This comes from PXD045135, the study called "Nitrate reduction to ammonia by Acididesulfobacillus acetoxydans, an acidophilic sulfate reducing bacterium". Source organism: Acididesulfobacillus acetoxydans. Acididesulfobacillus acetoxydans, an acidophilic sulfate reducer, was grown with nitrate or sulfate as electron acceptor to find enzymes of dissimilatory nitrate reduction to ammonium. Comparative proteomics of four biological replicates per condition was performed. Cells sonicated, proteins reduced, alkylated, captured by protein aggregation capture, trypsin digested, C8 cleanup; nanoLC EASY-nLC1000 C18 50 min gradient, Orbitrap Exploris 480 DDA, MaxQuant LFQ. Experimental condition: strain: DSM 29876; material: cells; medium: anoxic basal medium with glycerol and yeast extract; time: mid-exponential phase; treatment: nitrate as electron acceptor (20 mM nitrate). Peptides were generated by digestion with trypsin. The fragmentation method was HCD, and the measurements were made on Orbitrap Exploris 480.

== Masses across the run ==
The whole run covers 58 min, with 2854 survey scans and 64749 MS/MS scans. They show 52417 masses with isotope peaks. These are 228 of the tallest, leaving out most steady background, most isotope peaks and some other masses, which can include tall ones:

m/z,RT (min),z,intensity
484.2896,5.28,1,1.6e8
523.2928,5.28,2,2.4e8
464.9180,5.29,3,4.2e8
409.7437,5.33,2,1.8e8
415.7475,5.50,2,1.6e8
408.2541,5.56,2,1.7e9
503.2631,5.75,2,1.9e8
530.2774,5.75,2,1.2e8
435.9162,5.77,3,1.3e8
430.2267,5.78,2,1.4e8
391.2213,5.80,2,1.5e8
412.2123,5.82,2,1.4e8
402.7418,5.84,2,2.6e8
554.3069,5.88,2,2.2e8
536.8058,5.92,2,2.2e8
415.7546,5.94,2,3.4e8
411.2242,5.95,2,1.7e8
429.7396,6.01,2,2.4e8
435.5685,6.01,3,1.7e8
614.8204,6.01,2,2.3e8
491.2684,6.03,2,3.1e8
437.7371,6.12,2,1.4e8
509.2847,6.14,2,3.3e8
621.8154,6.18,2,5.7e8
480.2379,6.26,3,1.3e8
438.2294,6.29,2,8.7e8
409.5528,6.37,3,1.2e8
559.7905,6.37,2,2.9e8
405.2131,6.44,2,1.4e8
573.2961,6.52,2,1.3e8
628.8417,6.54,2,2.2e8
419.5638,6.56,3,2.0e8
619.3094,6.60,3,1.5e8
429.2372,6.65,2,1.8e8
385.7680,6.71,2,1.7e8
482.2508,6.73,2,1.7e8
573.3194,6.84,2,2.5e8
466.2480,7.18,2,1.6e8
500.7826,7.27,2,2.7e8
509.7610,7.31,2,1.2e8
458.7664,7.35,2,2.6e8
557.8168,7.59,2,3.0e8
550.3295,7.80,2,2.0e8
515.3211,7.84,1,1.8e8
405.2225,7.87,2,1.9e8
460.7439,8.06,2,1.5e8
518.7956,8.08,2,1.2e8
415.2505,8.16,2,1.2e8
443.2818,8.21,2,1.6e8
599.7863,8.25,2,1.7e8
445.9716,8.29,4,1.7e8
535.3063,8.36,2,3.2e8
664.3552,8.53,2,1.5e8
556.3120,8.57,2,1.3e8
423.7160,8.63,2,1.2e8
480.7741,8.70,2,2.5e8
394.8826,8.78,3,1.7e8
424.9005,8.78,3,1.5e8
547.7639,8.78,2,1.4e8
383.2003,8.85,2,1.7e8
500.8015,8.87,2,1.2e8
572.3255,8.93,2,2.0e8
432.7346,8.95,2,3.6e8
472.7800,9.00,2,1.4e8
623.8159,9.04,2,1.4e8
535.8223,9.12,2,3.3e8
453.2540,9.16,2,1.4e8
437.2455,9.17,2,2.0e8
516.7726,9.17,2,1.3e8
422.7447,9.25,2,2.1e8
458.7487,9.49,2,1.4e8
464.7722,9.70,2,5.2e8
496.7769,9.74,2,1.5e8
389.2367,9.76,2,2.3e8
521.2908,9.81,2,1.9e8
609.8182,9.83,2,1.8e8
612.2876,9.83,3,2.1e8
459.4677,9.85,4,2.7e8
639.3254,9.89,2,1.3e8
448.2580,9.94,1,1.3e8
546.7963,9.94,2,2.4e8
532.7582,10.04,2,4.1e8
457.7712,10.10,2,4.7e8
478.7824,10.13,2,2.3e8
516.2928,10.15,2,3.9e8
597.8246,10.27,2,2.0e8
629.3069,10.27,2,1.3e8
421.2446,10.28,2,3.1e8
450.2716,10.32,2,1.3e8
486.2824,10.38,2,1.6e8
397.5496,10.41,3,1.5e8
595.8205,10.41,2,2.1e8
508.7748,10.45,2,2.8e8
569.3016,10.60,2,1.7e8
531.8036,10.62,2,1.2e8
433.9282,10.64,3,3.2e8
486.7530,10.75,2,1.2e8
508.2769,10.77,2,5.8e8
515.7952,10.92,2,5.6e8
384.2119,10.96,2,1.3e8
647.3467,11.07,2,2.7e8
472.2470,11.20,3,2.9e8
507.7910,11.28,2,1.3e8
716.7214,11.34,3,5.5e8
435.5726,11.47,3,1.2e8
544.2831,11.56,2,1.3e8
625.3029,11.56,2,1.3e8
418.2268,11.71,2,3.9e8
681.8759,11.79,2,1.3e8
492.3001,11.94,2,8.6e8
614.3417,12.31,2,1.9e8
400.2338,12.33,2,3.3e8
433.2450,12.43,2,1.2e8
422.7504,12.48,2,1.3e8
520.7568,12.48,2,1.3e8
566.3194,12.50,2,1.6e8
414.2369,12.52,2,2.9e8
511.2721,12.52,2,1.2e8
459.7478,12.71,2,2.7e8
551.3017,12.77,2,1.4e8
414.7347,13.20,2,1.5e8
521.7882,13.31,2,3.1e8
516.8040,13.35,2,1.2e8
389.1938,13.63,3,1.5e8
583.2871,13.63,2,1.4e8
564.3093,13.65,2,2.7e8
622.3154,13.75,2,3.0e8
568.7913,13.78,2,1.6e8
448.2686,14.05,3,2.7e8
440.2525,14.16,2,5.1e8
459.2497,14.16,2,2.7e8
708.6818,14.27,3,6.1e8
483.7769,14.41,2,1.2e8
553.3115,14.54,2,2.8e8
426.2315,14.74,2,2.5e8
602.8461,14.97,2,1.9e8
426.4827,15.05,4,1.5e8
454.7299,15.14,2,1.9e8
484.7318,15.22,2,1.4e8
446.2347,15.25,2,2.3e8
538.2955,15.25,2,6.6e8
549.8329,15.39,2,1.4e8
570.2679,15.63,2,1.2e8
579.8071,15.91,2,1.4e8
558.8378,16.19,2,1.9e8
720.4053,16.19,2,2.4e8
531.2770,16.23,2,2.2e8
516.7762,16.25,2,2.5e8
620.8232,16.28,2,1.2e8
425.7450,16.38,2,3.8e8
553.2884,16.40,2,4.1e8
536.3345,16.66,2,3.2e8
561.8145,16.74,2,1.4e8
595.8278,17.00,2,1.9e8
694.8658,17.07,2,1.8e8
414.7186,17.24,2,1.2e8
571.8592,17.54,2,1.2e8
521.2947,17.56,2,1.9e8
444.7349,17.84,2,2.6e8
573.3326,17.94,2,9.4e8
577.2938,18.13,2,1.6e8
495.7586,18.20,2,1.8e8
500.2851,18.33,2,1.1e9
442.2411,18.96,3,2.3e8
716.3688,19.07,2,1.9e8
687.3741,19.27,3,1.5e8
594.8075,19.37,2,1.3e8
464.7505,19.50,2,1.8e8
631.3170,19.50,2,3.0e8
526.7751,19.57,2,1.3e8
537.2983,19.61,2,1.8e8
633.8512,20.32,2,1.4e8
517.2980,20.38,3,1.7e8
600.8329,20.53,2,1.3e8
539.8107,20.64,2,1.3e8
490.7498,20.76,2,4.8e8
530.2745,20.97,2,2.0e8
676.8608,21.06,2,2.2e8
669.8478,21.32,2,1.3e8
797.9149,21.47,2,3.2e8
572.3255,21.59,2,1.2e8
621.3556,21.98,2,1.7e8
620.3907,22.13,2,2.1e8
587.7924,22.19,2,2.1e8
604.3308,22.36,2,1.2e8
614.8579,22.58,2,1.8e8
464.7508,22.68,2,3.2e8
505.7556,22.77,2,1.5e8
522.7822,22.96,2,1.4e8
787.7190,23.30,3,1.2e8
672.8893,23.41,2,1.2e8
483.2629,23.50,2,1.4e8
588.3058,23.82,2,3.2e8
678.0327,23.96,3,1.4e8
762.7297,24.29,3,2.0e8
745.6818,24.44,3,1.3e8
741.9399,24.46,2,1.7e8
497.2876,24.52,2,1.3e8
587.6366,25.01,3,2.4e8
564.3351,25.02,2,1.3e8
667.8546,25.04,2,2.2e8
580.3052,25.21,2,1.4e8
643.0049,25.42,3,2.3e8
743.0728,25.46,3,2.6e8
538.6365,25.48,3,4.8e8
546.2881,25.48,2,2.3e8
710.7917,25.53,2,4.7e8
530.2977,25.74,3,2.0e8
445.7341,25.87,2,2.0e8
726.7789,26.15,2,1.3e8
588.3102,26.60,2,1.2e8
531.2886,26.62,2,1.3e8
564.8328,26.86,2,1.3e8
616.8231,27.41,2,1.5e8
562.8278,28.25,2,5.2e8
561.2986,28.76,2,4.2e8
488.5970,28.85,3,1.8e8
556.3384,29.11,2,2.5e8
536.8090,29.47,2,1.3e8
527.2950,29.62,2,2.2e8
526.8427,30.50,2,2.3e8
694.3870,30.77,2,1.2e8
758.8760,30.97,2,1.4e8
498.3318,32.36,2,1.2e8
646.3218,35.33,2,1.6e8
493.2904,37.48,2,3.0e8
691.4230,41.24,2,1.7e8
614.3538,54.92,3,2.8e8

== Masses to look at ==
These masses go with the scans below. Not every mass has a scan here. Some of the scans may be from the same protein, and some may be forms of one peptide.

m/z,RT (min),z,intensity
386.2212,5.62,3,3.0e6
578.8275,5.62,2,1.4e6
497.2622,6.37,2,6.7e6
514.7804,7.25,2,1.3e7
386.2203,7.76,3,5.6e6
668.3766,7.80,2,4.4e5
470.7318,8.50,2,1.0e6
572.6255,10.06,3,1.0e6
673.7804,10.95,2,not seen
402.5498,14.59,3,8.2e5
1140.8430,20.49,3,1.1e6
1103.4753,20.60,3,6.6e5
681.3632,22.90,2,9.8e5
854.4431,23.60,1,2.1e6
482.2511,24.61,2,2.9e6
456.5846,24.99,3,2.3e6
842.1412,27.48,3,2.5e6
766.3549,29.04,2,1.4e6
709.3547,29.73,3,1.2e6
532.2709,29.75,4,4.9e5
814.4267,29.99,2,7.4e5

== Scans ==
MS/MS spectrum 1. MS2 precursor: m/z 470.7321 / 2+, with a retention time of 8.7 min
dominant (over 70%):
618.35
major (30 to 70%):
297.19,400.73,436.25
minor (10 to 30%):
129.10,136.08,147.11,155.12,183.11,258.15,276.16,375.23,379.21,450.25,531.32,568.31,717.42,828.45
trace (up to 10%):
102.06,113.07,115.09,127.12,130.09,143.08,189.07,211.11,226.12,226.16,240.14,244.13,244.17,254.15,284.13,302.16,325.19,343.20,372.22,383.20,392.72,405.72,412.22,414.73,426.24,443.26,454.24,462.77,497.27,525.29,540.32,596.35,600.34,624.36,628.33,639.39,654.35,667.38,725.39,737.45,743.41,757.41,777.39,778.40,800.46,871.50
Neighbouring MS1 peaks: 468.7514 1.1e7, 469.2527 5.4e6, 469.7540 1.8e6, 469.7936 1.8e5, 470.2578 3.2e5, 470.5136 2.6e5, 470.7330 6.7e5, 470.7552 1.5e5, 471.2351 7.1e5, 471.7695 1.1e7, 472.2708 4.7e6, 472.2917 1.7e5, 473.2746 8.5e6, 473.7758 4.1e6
Leading candidate: YGGPAQYGK
Posterior probability: 90%
From: Catalase (DEACI_1296, A0A8S0VWA6)
Fragment ions: 129.10 -> y1-H2O, 130.09 -> y1-NH3, 136.08 -> Y immonium, 147.11 -> y1, 777.39 -> y8

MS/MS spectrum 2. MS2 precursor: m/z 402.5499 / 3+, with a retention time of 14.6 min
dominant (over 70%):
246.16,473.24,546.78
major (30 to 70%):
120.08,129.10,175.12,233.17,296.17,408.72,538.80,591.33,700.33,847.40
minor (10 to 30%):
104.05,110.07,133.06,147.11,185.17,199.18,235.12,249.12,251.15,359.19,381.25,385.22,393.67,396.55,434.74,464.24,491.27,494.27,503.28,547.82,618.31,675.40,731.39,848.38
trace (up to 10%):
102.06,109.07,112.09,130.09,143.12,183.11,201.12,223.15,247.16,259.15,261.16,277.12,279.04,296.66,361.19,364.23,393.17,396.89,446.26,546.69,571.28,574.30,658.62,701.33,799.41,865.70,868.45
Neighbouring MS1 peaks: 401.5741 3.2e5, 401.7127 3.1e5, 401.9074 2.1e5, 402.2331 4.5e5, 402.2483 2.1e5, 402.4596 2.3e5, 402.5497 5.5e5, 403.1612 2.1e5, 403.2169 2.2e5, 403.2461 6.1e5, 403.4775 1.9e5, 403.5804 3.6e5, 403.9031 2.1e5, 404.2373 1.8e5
Leading candidate: LFEVAERDAR
Posterior probability: 99%
From: Pyruvate:ferredoxin oxidoreductase (DEACI_1074, A0A8S0WWS8)
Fragment ions: 102.06 -> E immonium, 112.09 -> R-NH3 immonium, 120.08 -> F immonium, 175.12 -> y1, 233.17 -> a2, 246.16 -> y2, 249.12 -> int. FE-CO, 259.15 -> y4^2, 261.16 -> b2, 277.12 -> int. FE, 359.19 -> y6^2, 361.19 -> y3, 408.72 -> y7^2, 464.24 -> y8-H2O^2, 473.24 -> y8^2, 546.78 -> y9^2, 700.33 -> y6-NH3, 799.41 -> y7-NH3

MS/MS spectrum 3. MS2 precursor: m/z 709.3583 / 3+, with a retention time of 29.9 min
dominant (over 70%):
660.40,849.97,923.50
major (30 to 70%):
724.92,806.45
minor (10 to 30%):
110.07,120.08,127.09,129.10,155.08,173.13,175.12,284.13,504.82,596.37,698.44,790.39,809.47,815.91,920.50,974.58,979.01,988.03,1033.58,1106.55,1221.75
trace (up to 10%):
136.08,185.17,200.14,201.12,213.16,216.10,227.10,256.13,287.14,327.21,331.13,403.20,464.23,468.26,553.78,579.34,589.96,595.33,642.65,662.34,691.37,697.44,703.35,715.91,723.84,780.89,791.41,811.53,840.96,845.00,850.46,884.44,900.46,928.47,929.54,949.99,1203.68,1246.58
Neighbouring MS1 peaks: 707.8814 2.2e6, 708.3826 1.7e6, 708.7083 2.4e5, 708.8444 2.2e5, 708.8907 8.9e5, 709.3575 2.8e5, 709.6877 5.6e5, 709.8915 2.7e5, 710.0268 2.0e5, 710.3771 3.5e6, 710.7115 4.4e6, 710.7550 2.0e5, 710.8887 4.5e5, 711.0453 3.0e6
Leading candidate: SLASHALSIFGDHQDVMAAR
Posterior probability: 90%
From: Pyruvate:ferredoxin oxidoreductase (DEACI_1074, A0A8S0WWS8)
Fragment ions: 110.07 -> H immonium, 120.08 -> F immonium, 173.13 -> a2, 175.12 -> y1, 201.12 -> b2, 464.23 -> y8^2, 642.65 -> y18^3, 662.34 -> y6, 703.35 -> parent-H2O^3, 723.84 -> y13^2, 790.39 -> y7, 815.91 -> y15^2, 884.44 -> y16^2, 1246.58 -> y11

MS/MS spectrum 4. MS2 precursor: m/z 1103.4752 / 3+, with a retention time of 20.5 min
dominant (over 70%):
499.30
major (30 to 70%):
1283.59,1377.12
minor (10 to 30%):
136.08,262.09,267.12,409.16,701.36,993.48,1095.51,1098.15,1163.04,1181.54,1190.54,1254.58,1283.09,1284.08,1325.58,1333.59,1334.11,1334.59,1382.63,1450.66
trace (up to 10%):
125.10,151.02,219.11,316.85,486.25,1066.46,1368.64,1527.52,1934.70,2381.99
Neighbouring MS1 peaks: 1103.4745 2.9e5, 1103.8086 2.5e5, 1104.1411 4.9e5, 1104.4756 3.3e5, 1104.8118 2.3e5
Leading candidate: YMNM(ox)STGQGDSRGPWNQGSGTSYESDPNLR
Posterior probability: 85%
From: Catalase (DEACI_1296, A0A8S0VWA6)
Fragment ions: 136.08 -> Y immonium, 262.09 -> int. NM(ox), 267.12 -> a2, 409.16 -> b3, 499.30 -> y4, 701.36 -> y6, 993.48 -> y8, 1095.51 -> y20-H2O^2, 1181.54 -> y10, 1190.54 -> y22^2, 1254.58 -> y23^2, 1283.09 -> y24^2, 1283.59 -> y24^2+i, 1325.58 -> y12, 1333.59 -> y25^2, 1377.12 -> y26^2, 1382.63 -> y13, 1450.66 -> y27^2

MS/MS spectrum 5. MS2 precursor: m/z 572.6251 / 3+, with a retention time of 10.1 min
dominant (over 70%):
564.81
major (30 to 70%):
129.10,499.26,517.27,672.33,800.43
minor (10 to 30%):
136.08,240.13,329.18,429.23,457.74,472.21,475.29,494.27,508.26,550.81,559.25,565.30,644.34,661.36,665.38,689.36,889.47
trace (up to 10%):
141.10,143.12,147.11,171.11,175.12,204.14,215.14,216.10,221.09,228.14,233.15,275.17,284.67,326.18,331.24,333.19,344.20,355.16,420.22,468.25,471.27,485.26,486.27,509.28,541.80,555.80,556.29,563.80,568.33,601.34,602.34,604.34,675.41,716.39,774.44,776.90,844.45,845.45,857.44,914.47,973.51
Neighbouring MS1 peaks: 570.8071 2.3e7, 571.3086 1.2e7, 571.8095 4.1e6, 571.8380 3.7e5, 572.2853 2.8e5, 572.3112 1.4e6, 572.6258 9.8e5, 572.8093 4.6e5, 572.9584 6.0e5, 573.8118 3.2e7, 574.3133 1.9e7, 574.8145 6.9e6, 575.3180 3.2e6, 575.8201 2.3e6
Leading candidate: YGGPAQYGKEPPPAGAR
Posterior probability: 90%
From: Catalase (DEACI_1296, A0A8S0VWA6)
Fragment ions: 136.08 -> Y immonium, 175.12 -> y1, 221.09 -> b2, 284.67 -> y6^2, 333.19 -> y7^2, 471.27 -> y5, 568.33 -> y6, 665.38 -> y7, 776.90 -> y16^2

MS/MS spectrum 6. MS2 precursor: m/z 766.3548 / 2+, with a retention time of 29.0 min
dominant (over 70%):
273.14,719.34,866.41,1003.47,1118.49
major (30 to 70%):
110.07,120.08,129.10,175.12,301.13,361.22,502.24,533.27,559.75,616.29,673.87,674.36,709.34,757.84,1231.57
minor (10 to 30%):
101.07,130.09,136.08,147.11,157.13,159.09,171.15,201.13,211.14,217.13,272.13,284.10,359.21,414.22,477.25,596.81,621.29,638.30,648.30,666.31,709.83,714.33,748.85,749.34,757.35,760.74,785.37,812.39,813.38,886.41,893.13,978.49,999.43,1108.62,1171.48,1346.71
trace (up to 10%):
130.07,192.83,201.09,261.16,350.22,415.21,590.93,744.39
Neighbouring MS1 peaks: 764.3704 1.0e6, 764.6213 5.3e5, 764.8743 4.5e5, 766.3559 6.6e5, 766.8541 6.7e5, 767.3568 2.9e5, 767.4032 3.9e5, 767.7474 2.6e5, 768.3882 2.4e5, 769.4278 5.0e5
Leading candidate: NWLDHFADGDVSR
Posterior probability: 99%
From: Pyruvate:ferredoxin oxidoreductase (DEACI_1074, A0A8S0WWS8)
Fragment ions: 110.07 -> H immonium, 120.08 -> F immonium, 159.09 -> W immonium, 175.12 -> y1, 272.13 -> int. GDV, 273.14 -> a2, 284.10 -> b2-NH3, 301.13 -> b2, 361.22 -> y3, 414.22 -> b3, 502.24 -> y9^2, 533.27 -> y5, 559.75 -> y10^2, 616.29 -> y11^2, 638.30 -> a5, 648.30 -> y6, 666.31 -> b5, 709.34 -> y12^2, 719.34 -> y7, 757.35 -> parent-H2O^2, 757.84 -> parent-NH3^2, 866.41 -> y8, 999.43 -> b8, 1003.47 -> y9, 1118.49 -> y10, 1171.48 -> b10, 1231.57 -> y11

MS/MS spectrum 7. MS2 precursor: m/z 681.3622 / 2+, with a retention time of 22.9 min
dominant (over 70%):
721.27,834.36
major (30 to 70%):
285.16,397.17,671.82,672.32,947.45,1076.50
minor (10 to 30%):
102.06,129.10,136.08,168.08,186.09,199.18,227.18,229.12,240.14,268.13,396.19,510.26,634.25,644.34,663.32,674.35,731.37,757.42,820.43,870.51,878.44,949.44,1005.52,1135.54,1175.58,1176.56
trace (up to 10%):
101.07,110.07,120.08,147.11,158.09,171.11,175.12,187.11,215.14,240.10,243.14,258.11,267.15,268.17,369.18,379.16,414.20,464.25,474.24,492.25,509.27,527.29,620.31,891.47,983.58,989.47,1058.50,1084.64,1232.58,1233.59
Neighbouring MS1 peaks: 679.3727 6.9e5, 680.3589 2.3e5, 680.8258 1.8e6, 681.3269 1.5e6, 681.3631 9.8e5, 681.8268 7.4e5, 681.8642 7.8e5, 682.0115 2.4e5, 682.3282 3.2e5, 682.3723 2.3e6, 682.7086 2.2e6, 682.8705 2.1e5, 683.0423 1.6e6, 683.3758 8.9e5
Leading candidate: LLEQFGGGNGELK
Posterior probability: 85%
From: Catalase (DEACI_1296, A0A8S0VWA6)
Fragment ions: 101.07 -> Q immonium, 102.06 -> E immonium, 120.08 -> F immonium, 129.10 -> y1-H2O, 147.11 -> y1, 199.18 -> a2, 227.18 -> b2, 674.35 -> y7, 731.37 -> y8, 878.44 -> y9, 989.47 -> y10-NH3, 1135.54 -> y11

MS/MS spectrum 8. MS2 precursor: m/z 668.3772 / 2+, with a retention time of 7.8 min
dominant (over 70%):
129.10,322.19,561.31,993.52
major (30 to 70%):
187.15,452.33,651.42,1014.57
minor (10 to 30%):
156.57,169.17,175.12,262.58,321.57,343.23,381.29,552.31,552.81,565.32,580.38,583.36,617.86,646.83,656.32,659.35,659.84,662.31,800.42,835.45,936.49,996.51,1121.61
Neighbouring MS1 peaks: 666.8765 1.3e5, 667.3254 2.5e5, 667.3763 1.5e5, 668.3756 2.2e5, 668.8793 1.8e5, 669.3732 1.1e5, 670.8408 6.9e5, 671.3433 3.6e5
Leading candidate: TLKGTGVNKDFR
Posterior probability: 99%
From: Catalase (DEACI_1296, A0A8S0VWA6)
Fragment ions: 175.12 -> y1, 187.15 -> a2, 322.19 -> y2, 343.23 -> b3, 552.31 -> y10-H2O^2, 561.31 -> y10^2, 617.86 -> y11^2, 835.45 -> y7, 936.49 -> y8, 993.52 -> y9, 1014.57 -> b10, 1121.61 -> y10

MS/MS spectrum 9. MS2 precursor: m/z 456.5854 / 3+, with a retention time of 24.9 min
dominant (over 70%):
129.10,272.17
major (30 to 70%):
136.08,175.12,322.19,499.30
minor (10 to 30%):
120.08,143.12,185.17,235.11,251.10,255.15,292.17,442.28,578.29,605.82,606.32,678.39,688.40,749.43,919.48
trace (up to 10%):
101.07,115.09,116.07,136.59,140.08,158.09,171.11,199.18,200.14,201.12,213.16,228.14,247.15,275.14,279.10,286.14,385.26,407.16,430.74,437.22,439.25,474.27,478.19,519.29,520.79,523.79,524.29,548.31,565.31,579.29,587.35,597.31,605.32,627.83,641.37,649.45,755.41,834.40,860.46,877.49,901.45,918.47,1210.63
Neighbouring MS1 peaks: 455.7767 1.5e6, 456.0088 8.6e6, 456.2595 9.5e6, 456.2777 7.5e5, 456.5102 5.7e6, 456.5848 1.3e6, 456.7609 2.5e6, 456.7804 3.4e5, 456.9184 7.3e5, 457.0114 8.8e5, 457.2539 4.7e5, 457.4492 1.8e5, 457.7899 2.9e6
Leading candidate: LVDYQALKDFR
Posterior probability: 99%
From: Pyruvate:ferredoxin oxidoreductase (DEACI_1074, A0A8S0WWS8)
Fragment ions: 101.07 -> Q immonium, 120.08 -> F immonium, 136.08 -> Y immonium, 158.09 -> y1-NH3, 175.12 -> y1, 185.17 -> a2, 213.16 -> b2, 322.19 -> y2, 407.16 -> int. DYQ, 430.74 -> y7-NH3^2, 437.22 -> y3, 439.25 -> y7^2, 478.19 -> int. DYQA, 520.79 -> y8^2, 523.79 -> b9^2, 565.31 -> y4, 578.29 -> y9^2, 597.31 -> b10^2, 627.83 -> y10^2, 678.39 -> y5, 749.43 -> y6, 860.46 -> y7-NH3, 877.49 -> y7

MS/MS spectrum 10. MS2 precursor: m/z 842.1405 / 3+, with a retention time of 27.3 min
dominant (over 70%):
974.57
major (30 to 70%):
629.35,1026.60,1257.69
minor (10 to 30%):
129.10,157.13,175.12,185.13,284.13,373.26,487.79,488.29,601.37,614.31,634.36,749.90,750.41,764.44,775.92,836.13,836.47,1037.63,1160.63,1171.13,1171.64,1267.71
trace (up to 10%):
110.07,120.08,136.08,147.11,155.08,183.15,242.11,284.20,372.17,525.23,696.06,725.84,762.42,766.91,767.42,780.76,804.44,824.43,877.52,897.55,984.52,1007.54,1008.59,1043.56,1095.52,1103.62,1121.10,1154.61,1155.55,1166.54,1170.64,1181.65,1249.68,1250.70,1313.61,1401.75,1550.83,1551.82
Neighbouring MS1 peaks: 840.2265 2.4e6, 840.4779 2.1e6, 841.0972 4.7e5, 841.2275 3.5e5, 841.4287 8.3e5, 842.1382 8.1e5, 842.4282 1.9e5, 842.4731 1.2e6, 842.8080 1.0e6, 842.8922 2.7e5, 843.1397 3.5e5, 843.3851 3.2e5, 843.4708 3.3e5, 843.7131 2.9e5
Leading candidate: IAVLDRTKEPGSPGEPLYLDVVR
Posterior probability: 99%
From: Pyruvate:ferredoxin oxidoreductase (DEACI_1074, A0A8S0WWS8)
Fragment ions: 136.08 -> Y immonium, 155.08 -> int. PG, 157.13 -> a2, 175.12 -> y1, 185.13 -> b2, 242.11 -> int. PGS, 284.13 -> int. EPG, 284.20 -> b3, 373.26 -> y3, 487.79 -> y8^2, 488.29 -> y4, 525.23 -> int. PGSPGE, 601.37 -> y5, 629.35 -> y11^2, 634.36 -> b12^2, 749.90 -> y14^2, 750.41 -> y14^2+i, 764.44 -> y6, 766.91 -> b15-H2O^2, 775.92 -> b15^2, 804.44 -> y22^3, 836.13 -> parent-H2O^3, 836.47 -> parent-NH3^3, 877.52 -> y7, 897.55 -> b8, 974.57 -> y8, 1008.59 -> b9-H2O, 1026.60 -> b9, 1103.62 -> y9, 1121.10 -> y20^2, 1160.63 -> y10, 1170.64 -> y21^2, 1250.70 -> b12-NH3, 1257.69 -> y11, 1267.71 -> b12, 1401.75 -> y13, 1550.83 -> b15

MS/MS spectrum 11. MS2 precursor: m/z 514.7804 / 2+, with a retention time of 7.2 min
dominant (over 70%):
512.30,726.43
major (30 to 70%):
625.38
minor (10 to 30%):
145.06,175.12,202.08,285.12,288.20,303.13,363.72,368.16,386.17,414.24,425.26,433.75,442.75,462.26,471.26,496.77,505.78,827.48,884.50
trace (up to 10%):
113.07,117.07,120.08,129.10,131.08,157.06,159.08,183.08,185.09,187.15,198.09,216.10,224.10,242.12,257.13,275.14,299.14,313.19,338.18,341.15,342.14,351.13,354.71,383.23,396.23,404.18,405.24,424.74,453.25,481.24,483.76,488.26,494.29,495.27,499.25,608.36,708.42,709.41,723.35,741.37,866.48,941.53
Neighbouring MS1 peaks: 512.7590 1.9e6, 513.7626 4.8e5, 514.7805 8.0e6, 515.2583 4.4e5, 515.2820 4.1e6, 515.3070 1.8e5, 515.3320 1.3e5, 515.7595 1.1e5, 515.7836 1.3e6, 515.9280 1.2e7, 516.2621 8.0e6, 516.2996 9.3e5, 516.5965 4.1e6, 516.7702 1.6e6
Leading candidate: SGGTTISHLR
Posterior probability: 99%
From: Pyruvate:ferredoxin oxidoreductase (DEACI_1074, A0A8S0WWS8)
Fragment ions: 117.07 -> a2, 131.08 -> int. GT-CO, 145.06 -> b2, 159.08 -> int. GT, 175.12 -> y1, 198.09 -> int. GGT-H2O, 202.08 -> b3, 216.10 -> int. GGT, 275.14 -> a4, 285.12 -> b4-H2O, 288.20 -> y2, 303.13 -> b4, 313.19 -> y5^2, 354.71 -> y6-H2O^2, 363.72 -> y6^2, 386.17 -> b5-H2O, 404.18 -> b5, 405.24 -> y7-H2O^2, 414.24 -> y7^2, 425.26 -> y3, 433.75 -> y8-H2O^2, 442.75 -> y8^2, 462.26 -> y9-H2O^2, 471.26 -> y9^2, 494.29 -> y4-H2O, 495.27 -> y4-NH3, 499.25 -> b6-H2O, 505.78 -> parent-H2O^2, 512.30 -> y4, 608.36 -> y5-NH3, 625.38 -> y5, 708.42 -> y6-H2O, 709.41 -> y6-NH3, 723.35 -> b8-H2O, 726.43 -> y6, 827.48 -> y7, 866.48 -> y8-H2O, 884.50 -> y8, 941.53 -> y9

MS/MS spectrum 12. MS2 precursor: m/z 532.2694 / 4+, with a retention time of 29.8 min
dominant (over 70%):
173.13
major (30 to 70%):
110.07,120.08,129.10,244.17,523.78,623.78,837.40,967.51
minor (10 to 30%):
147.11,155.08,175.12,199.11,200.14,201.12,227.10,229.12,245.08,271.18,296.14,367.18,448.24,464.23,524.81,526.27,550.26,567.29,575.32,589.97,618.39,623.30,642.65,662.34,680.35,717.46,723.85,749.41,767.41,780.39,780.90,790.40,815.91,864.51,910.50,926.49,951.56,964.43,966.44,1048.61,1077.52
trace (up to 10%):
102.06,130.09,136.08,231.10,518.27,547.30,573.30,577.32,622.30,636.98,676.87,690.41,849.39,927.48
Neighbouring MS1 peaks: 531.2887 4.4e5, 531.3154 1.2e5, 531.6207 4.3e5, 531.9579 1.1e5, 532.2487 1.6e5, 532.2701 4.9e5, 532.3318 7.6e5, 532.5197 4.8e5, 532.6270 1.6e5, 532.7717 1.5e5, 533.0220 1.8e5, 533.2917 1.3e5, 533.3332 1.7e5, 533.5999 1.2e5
Same neutral mass as scan 3, in a different charge state and at about the same time. The peaks in common include that scan's b2, y1, y6, y7, y8^2, y13^2, y15^2 and y18^3.
Leading candidate: SLASHALSIFGDHQDVMAAR
Posterior probability: 99%
From: Pyruvate:ferredoxin oxidoreductase (DEACI_1074, A0A8S0WWS8)
Fragment ions: 110.07 -> H immonium, 120.08 -> F immonium, 173.13 -> a2, 175.12 -> y1, 201.12 -> b2, 244.17 -> a3, 296.14 -> int. ASH, 367.18 -> y10^3, 448.24 -> y4, 464.23 -> y8^2, 547.30 -> y5, 550.26 -> y10^2, 567.29 -> b6, 589.97 -> y16^3, 623.78 -> y11^2, 642.65 -> y18^3, 662.34 -> y6, 680.35 -> y19^3, 723.85 -> y13^2, 749.41 -> b8-H2O, 767.41 -> b8, 780.39 -> y14^2, 790.40 -> y7, 815.91 -> y15^2
Likely also present: LDELEHGPWPSFVTEIKK [z=4] - 147.11 -> y1, 229.12 -> b2, 618.39 -> y5, 717.46 -> y6, 951.56 -> y8, 1048.61 -> y9, 1077.52 -> b9

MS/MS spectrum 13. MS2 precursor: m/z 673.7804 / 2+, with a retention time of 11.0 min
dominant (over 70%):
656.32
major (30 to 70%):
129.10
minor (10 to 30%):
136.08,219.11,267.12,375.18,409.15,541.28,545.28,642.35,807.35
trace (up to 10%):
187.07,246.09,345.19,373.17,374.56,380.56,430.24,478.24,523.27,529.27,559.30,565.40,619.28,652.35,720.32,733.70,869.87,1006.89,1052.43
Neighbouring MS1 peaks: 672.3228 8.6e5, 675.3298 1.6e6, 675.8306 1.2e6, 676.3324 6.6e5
Leading candidate: YMNMSTGQGDSR
Posterior probability: 90%
From: Catalase (DEACI_1296, A0A8S0VWA6)
Fragment ions: 136.08 -> Y immonium, 267.12 -> a2, 409.15 -> b3, 619.28 -> y6, 720.32 -> y7, 807.35 -> y8, 1052.43 -> y10

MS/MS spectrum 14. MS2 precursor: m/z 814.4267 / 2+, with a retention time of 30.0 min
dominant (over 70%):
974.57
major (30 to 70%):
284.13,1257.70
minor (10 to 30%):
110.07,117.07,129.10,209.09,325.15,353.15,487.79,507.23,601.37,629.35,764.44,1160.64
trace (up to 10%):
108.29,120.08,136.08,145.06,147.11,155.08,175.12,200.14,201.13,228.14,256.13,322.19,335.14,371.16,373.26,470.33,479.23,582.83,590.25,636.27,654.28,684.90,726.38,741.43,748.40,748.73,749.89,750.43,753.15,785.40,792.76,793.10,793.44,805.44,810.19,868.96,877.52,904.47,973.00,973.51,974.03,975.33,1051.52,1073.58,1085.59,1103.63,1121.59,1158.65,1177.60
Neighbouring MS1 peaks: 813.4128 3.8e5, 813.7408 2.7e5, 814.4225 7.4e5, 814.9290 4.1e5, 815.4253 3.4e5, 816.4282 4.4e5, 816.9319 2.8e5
Compared with scan 10, this peptide measures about 896.56 Da lighter. The peaks in common include scan 10's y7, y8, y8^2, y9, y10, y11, y11^2 and y14^2. Shifted by that mass: scan 10's b12 to 371.16 (b4 here), b15 to 654.28 (b7 here).
Leading candidate: EPGSPGEPLYLDVVR
Posterior probability: 99%
From: Pyruvate:ferredoxin oxidoreductase (DEACI_1074, A0A8S0WWS8)
Fragment ions: 117.07 -> int. GS-CO, 136.08 -> Y immonium, 145.06 -> int. GS, 155.08 -> int. PG, 175.12 -> y1, 209.09 -> b2-H2O, 256.13 -> a3, 284.13 -> b3, 353.15 -> b4-H2O, 371.16 -> b4, 373.26 -> y3, 487.79 -> y8^2, 507.23 -> b6-H2O, 601.37 -> y5, 629.35 -> y11^2, 636.27 -> b7-H2O, 654.28 -> b7, 749.89 -> y14^2, 764.44 -> y6, 805.44 -> parent-H2O^2, 877.52 -> y7, 974.57 -> y8, 1085.59 -> y9-H2O, 1103.63 -> y9, 1160.64 -> y10, 1257.70 -> y11

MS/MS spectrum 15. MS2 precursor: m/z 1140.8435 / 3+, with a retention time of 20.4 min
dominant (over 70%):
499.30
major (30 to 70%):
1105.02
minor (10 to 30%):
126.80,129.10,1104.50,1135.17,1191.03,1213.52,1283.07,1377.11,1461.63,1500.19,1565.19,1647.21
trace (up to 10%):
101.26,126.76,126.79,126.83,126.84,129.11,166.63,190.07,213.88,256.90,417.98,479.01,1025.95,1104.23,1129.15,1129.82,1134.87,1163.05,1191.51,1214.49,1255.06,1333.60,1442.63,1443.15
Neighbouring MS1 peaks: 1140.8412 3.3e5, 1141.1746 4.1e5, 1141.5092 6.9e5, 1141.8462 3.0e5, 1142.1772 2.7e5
Compared with scan 4, the neutral mass is about 112.10 Da heavier. Recurring here: scan 4's y4, y24^2, y25^2 and y26^2.
Leading candidate: KYMNMSTGQGDSRGPWNQGSGTSYESDPNLR
Posterior probability: 60%
From: Catalase (DEACI_1296, A0A8S0VWA6), if the peptide is right
Fragment ions: 129.11 -> R immonium, 499.30 -> y4, 1104.50 -> y20^2, 1135.17 -> parent-NH3^3, 1283.07 -> y24^2, 1333.60 -> y25^2, 1377.11 -> y26^2, 1442.63 -> y27^2, 1461.63 -> b27^2, 1565.19 -> y29^2

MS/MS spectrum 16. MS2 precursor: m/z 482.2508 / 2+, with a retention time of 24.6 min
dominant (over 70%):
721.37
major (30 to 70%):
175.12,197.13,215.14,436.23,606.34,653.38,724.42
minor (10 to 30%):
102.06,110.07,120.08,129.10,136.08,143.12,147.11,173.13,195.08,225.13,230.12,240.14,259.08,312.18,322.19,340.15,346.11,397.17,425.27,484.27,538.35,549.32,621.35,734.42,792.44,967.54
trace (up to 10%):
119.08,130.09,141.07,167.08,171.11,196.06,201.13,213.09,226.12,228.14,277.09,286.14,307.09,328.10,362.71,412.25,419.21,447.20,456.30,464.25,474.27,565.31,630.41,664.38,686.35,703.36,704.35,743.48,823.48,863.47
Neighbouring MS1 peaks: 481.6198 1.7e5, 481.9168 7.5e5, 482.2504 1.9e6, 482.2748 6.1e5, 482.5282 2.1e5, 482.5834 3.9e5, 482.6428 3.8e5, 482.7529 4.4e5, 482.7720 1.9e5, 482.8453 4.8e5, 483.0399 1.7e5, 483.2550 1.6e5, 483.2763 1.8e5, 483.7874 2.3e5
Leading candidate: ELDGLNFR
Posterior probability: 99%
From: Pyruvate:ferredoxin oxidoreductase (DEACI_1074, A0A8S0WWS8)
Fragment ions: 102.06 -> a1, 120.08 -> F immonium, 143.12 -> int. GL-CO, 171.11 -> int. GL, 175.12 -> y1, 215.14 -> a2, 225.13 -> b2-H2O, 228.14 -> int. LN, 286.14 -> int. LDG, 322.19 -> y2, 340.15 -> b3-H2O, 397.17 -> b4-H2O, 419.21 -> y3-NH3, 436.23 -> y3, 549.32 -> y4, 606.34 -> y5, 703.36 -> y6-H2O, 721.37 -> y6

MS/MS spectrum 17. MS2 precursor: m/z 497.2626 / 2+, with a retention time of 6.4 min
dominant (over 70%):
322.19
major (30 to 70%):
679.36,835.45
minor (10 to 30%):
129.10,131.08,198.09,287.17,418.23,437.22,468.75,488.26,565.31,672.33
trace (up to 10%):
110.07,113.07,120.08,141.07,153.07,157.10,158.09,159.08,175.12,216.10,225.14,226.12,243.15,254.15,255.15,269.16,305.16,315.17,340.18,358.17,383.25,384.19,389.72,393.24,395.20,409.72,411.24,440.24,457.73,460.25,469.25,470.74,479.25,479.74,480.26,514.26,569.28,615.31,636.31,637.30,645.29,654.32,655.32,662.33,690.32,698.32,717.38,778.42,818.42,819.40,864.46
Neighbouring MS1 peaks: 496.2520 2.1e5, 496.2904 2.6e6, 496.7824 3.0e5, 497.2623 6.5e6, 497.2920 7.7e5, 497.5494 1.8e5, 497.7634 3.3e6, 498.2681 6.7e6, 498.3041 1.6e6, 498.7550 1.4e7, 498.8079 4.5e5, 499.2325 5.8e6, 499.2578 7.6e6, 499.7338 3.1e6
Relative to scan 8, this peptide measures about 342.23 Da lighter. The peaks in common include that scan's y1, y2 and y7. Moved by the same mass: that scan's b10 to 672.33 (b7 here).
Leading candidate: GTGVNKDFR
Posterior probability: 99%
From: Catalase (DEACI_1296, A0A8S0VWA6)
Fragment ions: 120.08 -> F immonium, 129.10 -> int. GV-CO, 131.08 -> a2, 141.07 -> b2-H2O, 157.10 -> int. GV, 158.09 -> y1-NH3, 159.08 -> b2, 175.12 -> y1, 198.09 -> b3-H2O, 216.10 -> b3, 243.15 -> int. NK, 287.17 -> a4, 305.16 -> y2-NH3, 315.17 -> b4, 322.19 -> y2, 340.18 -> y5^2, 358.17 -> int. NKD, 389.72 -> y6^2, 409.72 -> y7-NH3^2, 418.23 -> y7^2, 437.22 -> y3, 468.75 -> y8^2, 488.26 -> parent-H2O^2, 565.31 -> y4, 654.32 -> b7-H2O, 662.33 -> y5-NH3, 672.33 -> b7, 679.36 -> y5, 778.42 -> y6, 818.42 -> y7-NH3, 819.40 -> b8, 835.45 -> y7

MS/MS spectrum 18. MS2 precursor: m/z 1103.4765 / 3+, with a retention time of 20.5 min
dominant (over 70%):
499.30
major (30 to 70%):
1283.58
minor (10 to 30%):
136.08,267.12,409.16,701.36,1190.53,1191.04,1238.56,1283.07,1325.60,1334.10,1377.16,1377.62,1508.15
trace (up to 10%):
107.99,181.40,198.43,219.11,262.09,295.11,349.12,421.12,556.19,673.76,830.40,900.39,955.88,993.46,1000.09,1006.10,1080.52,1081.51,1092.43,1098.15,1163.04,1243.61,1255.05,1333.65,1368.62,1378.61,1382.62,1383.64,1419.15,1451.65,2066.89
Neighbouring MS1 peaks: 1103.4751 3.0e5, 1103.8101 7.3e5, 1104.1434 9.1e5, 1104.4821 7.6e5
Same precursor as scan 4 and at about the same time. The peaks in common include that scan's b3, y4, y6, y12, y13, y22^2 and y24^2.
Leading candidate: YMNM(ox)STGQGDSRGPWNQGSGTSYESDPNLR
Posterior probability: 90%
From: Catalase (DEACI_1296, A0A8S0VWA6)
Fragment ions: 136.08 -> Y immonium, 262.09 -> int. NM(ox), 267.12 -> a2, 295.11 -> b2, 349.12 -> int. NM(ox)S, 409.16 -> b3, 499.30 -> y4, 556.19 -> b4, 701.36 -> y6, 830.40 -> y7, 993.46 -> y8, 1080.52 -> y9, 1190.53 -> y22^2, 1191.04 -> y22^2+i, 1238.56 -> y11, 1283.07 -> y24^2, 1283.58 -> y24^2+i, 1325.60 -> y12, 1368.62 -> y26-NH3^2, 1382.62 -> y13

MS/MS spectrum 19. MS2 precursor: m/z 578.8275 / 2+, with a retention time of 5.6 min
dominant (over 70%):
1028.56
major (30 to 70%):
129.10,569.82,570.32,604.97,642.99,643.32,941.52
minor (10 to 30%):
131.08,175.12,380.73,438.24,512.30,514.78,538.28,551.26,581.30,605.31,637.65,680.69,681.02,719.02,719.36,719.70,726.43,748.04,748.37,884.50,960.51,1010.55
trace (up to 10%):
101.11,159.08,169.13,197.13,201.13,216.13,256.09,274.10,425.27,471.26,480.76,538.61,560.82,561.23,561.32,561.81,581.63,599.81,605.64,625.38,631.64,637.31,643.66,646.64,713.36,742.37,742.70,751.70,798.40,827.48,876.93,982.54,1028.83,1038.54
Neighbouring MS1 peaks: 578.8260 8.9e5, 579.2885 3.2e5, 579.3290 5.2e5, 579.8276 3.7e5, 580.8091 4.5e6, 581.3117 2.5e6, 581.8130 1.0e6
Against scan 11, this peptide measures about 128.09 Da heavier. Recurring here: scan 11's y3, y4, y5, y6, y7, y8, y9 and y9^2.
Leading candidate: KSGGTTISHLR
Posterior probability: 99%
From: Pyruvate:ferredoxin oxidoreductase (DEACI_1074, A0A8S0WWS8)
Fragment ions: 101.11 -> a1, 175.12 -> y1, 216.13 -> b2, 425.27 -> y3, 471.26 -> y9^2, 512.30 -> y4, 514.78 -> y10^2, 569.82 -> parent-H2O^2, 570.32 -> parent-NH3^2, 625.38 -> y5, 726.43 -> y6, 827.48 -> y7, 884.50 -> y8, 941.52 -> y9, 982.54 -> b10, 1010.55 -> y10-H2O, 1028.56 -> y10

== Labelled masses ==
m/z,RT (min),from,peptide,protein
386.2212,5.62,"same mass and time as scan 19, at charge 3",KSGGTTISHLR,Pyruvate:ferredoxin oxidoreductase (A0A8S0WWS8)
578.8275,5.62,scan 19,KSGGTTISHLR,Pyruvate:ferredoxin oxidoreductase (A0A8S0WWS8)
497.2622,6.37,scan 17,GTGVNKDFR,Catalase (A0A8S0VWA6)
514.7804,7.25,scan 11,SGGTTISHLR,Pyruvate:ferredoxin oxidoreductase (A0A8S0WWS8)
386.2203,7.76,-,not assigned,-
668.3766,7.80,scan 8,TLKGTGVNKDFR,Catalase (A0A8S0VWA6)
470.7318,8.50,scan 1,YGGPAQYGK,Catalase (A0A8S0VWA6)
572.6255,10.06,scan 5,YGGPAQYGKEPPPAGAR,Catalase (A0A8S0VWA6)
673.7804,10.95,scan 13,YMNMSTGQGDSR,Catalase (A0A8S0VWA6)
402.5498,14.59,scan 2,LFEVAERDAR,Pyruvate:ferredoxin oxidoreductase (A0A8S0WWS8)
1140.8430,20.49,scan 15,KYMNMSTGQGDSRGPWNQGSGTSYESDPNLR (uncertain),"Catalase (A0A8S0VWA6), if the peptide is right"
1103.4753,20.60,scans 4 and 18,YMNM(ox)STGQGDSRGPWNQGSGTSYESDPNLR,Catalase (A0A8S0VWA6)
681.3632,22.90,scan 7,LLEQFGGGNGELK,Catalase (A0A8S0VWA6)
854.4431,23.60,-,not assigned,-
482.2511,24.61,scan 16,ELDGLNFR,Pyruvate:ferredoxin oxidoreductase (A0A8S0WWS8)
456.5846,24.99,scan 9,LVDYQALKDFR,Pyruvate:ferredoxin oxidoreductase (A0A8S0WWS8)
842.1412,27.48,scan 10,IAVLDRTKEPGSPGEPLYLDVVR,Pyruvate:ferredoxin oxidoreductase (A0A8S0WWS8)
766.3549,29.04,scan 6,NWLDHFADGDVSR,Pyruvate:ferredoxin oxidoreductase (A0A8S0WWS8)
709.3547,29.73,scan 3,SLASHALSIFGDHQDVMAAR,Pyruvate:ferredoxin oxidoreductase (A0A8S0WWS8)
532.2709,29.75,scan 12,SLASHALSIFGDHQDVMAAR,Pyruvate:ferredoxin oxidoreductase (A0A8S0WWS8)
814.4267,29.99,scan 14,EPGSPGEPLYLDVVR,Pyruvate:ferredoxin oxidoreductase (A0A8S0WWS8)

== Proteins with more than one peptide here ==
- Scans 1, 4, 5, 7, 8, 13, 17 and 18: 7 peptides of Catalase (DEACI_1296, A0A8S0VWA6). These scans cover residues 25-37, 177-188 and 196-242 of its 266 residues. Scan 15 may belong here too.
- Scans 2, 3, 6, 9, 10, 11, 12, 14, 16 and 19: 9 peptides of Pyruvate:ferredoxin oxidoreductase (DEACI_1074, A0A8S0WWS8). These scans cover residues 115-134, 194-204, 324-346, 458-468, 732-739, 914-926 and 1153-1162 of its 1179 residues.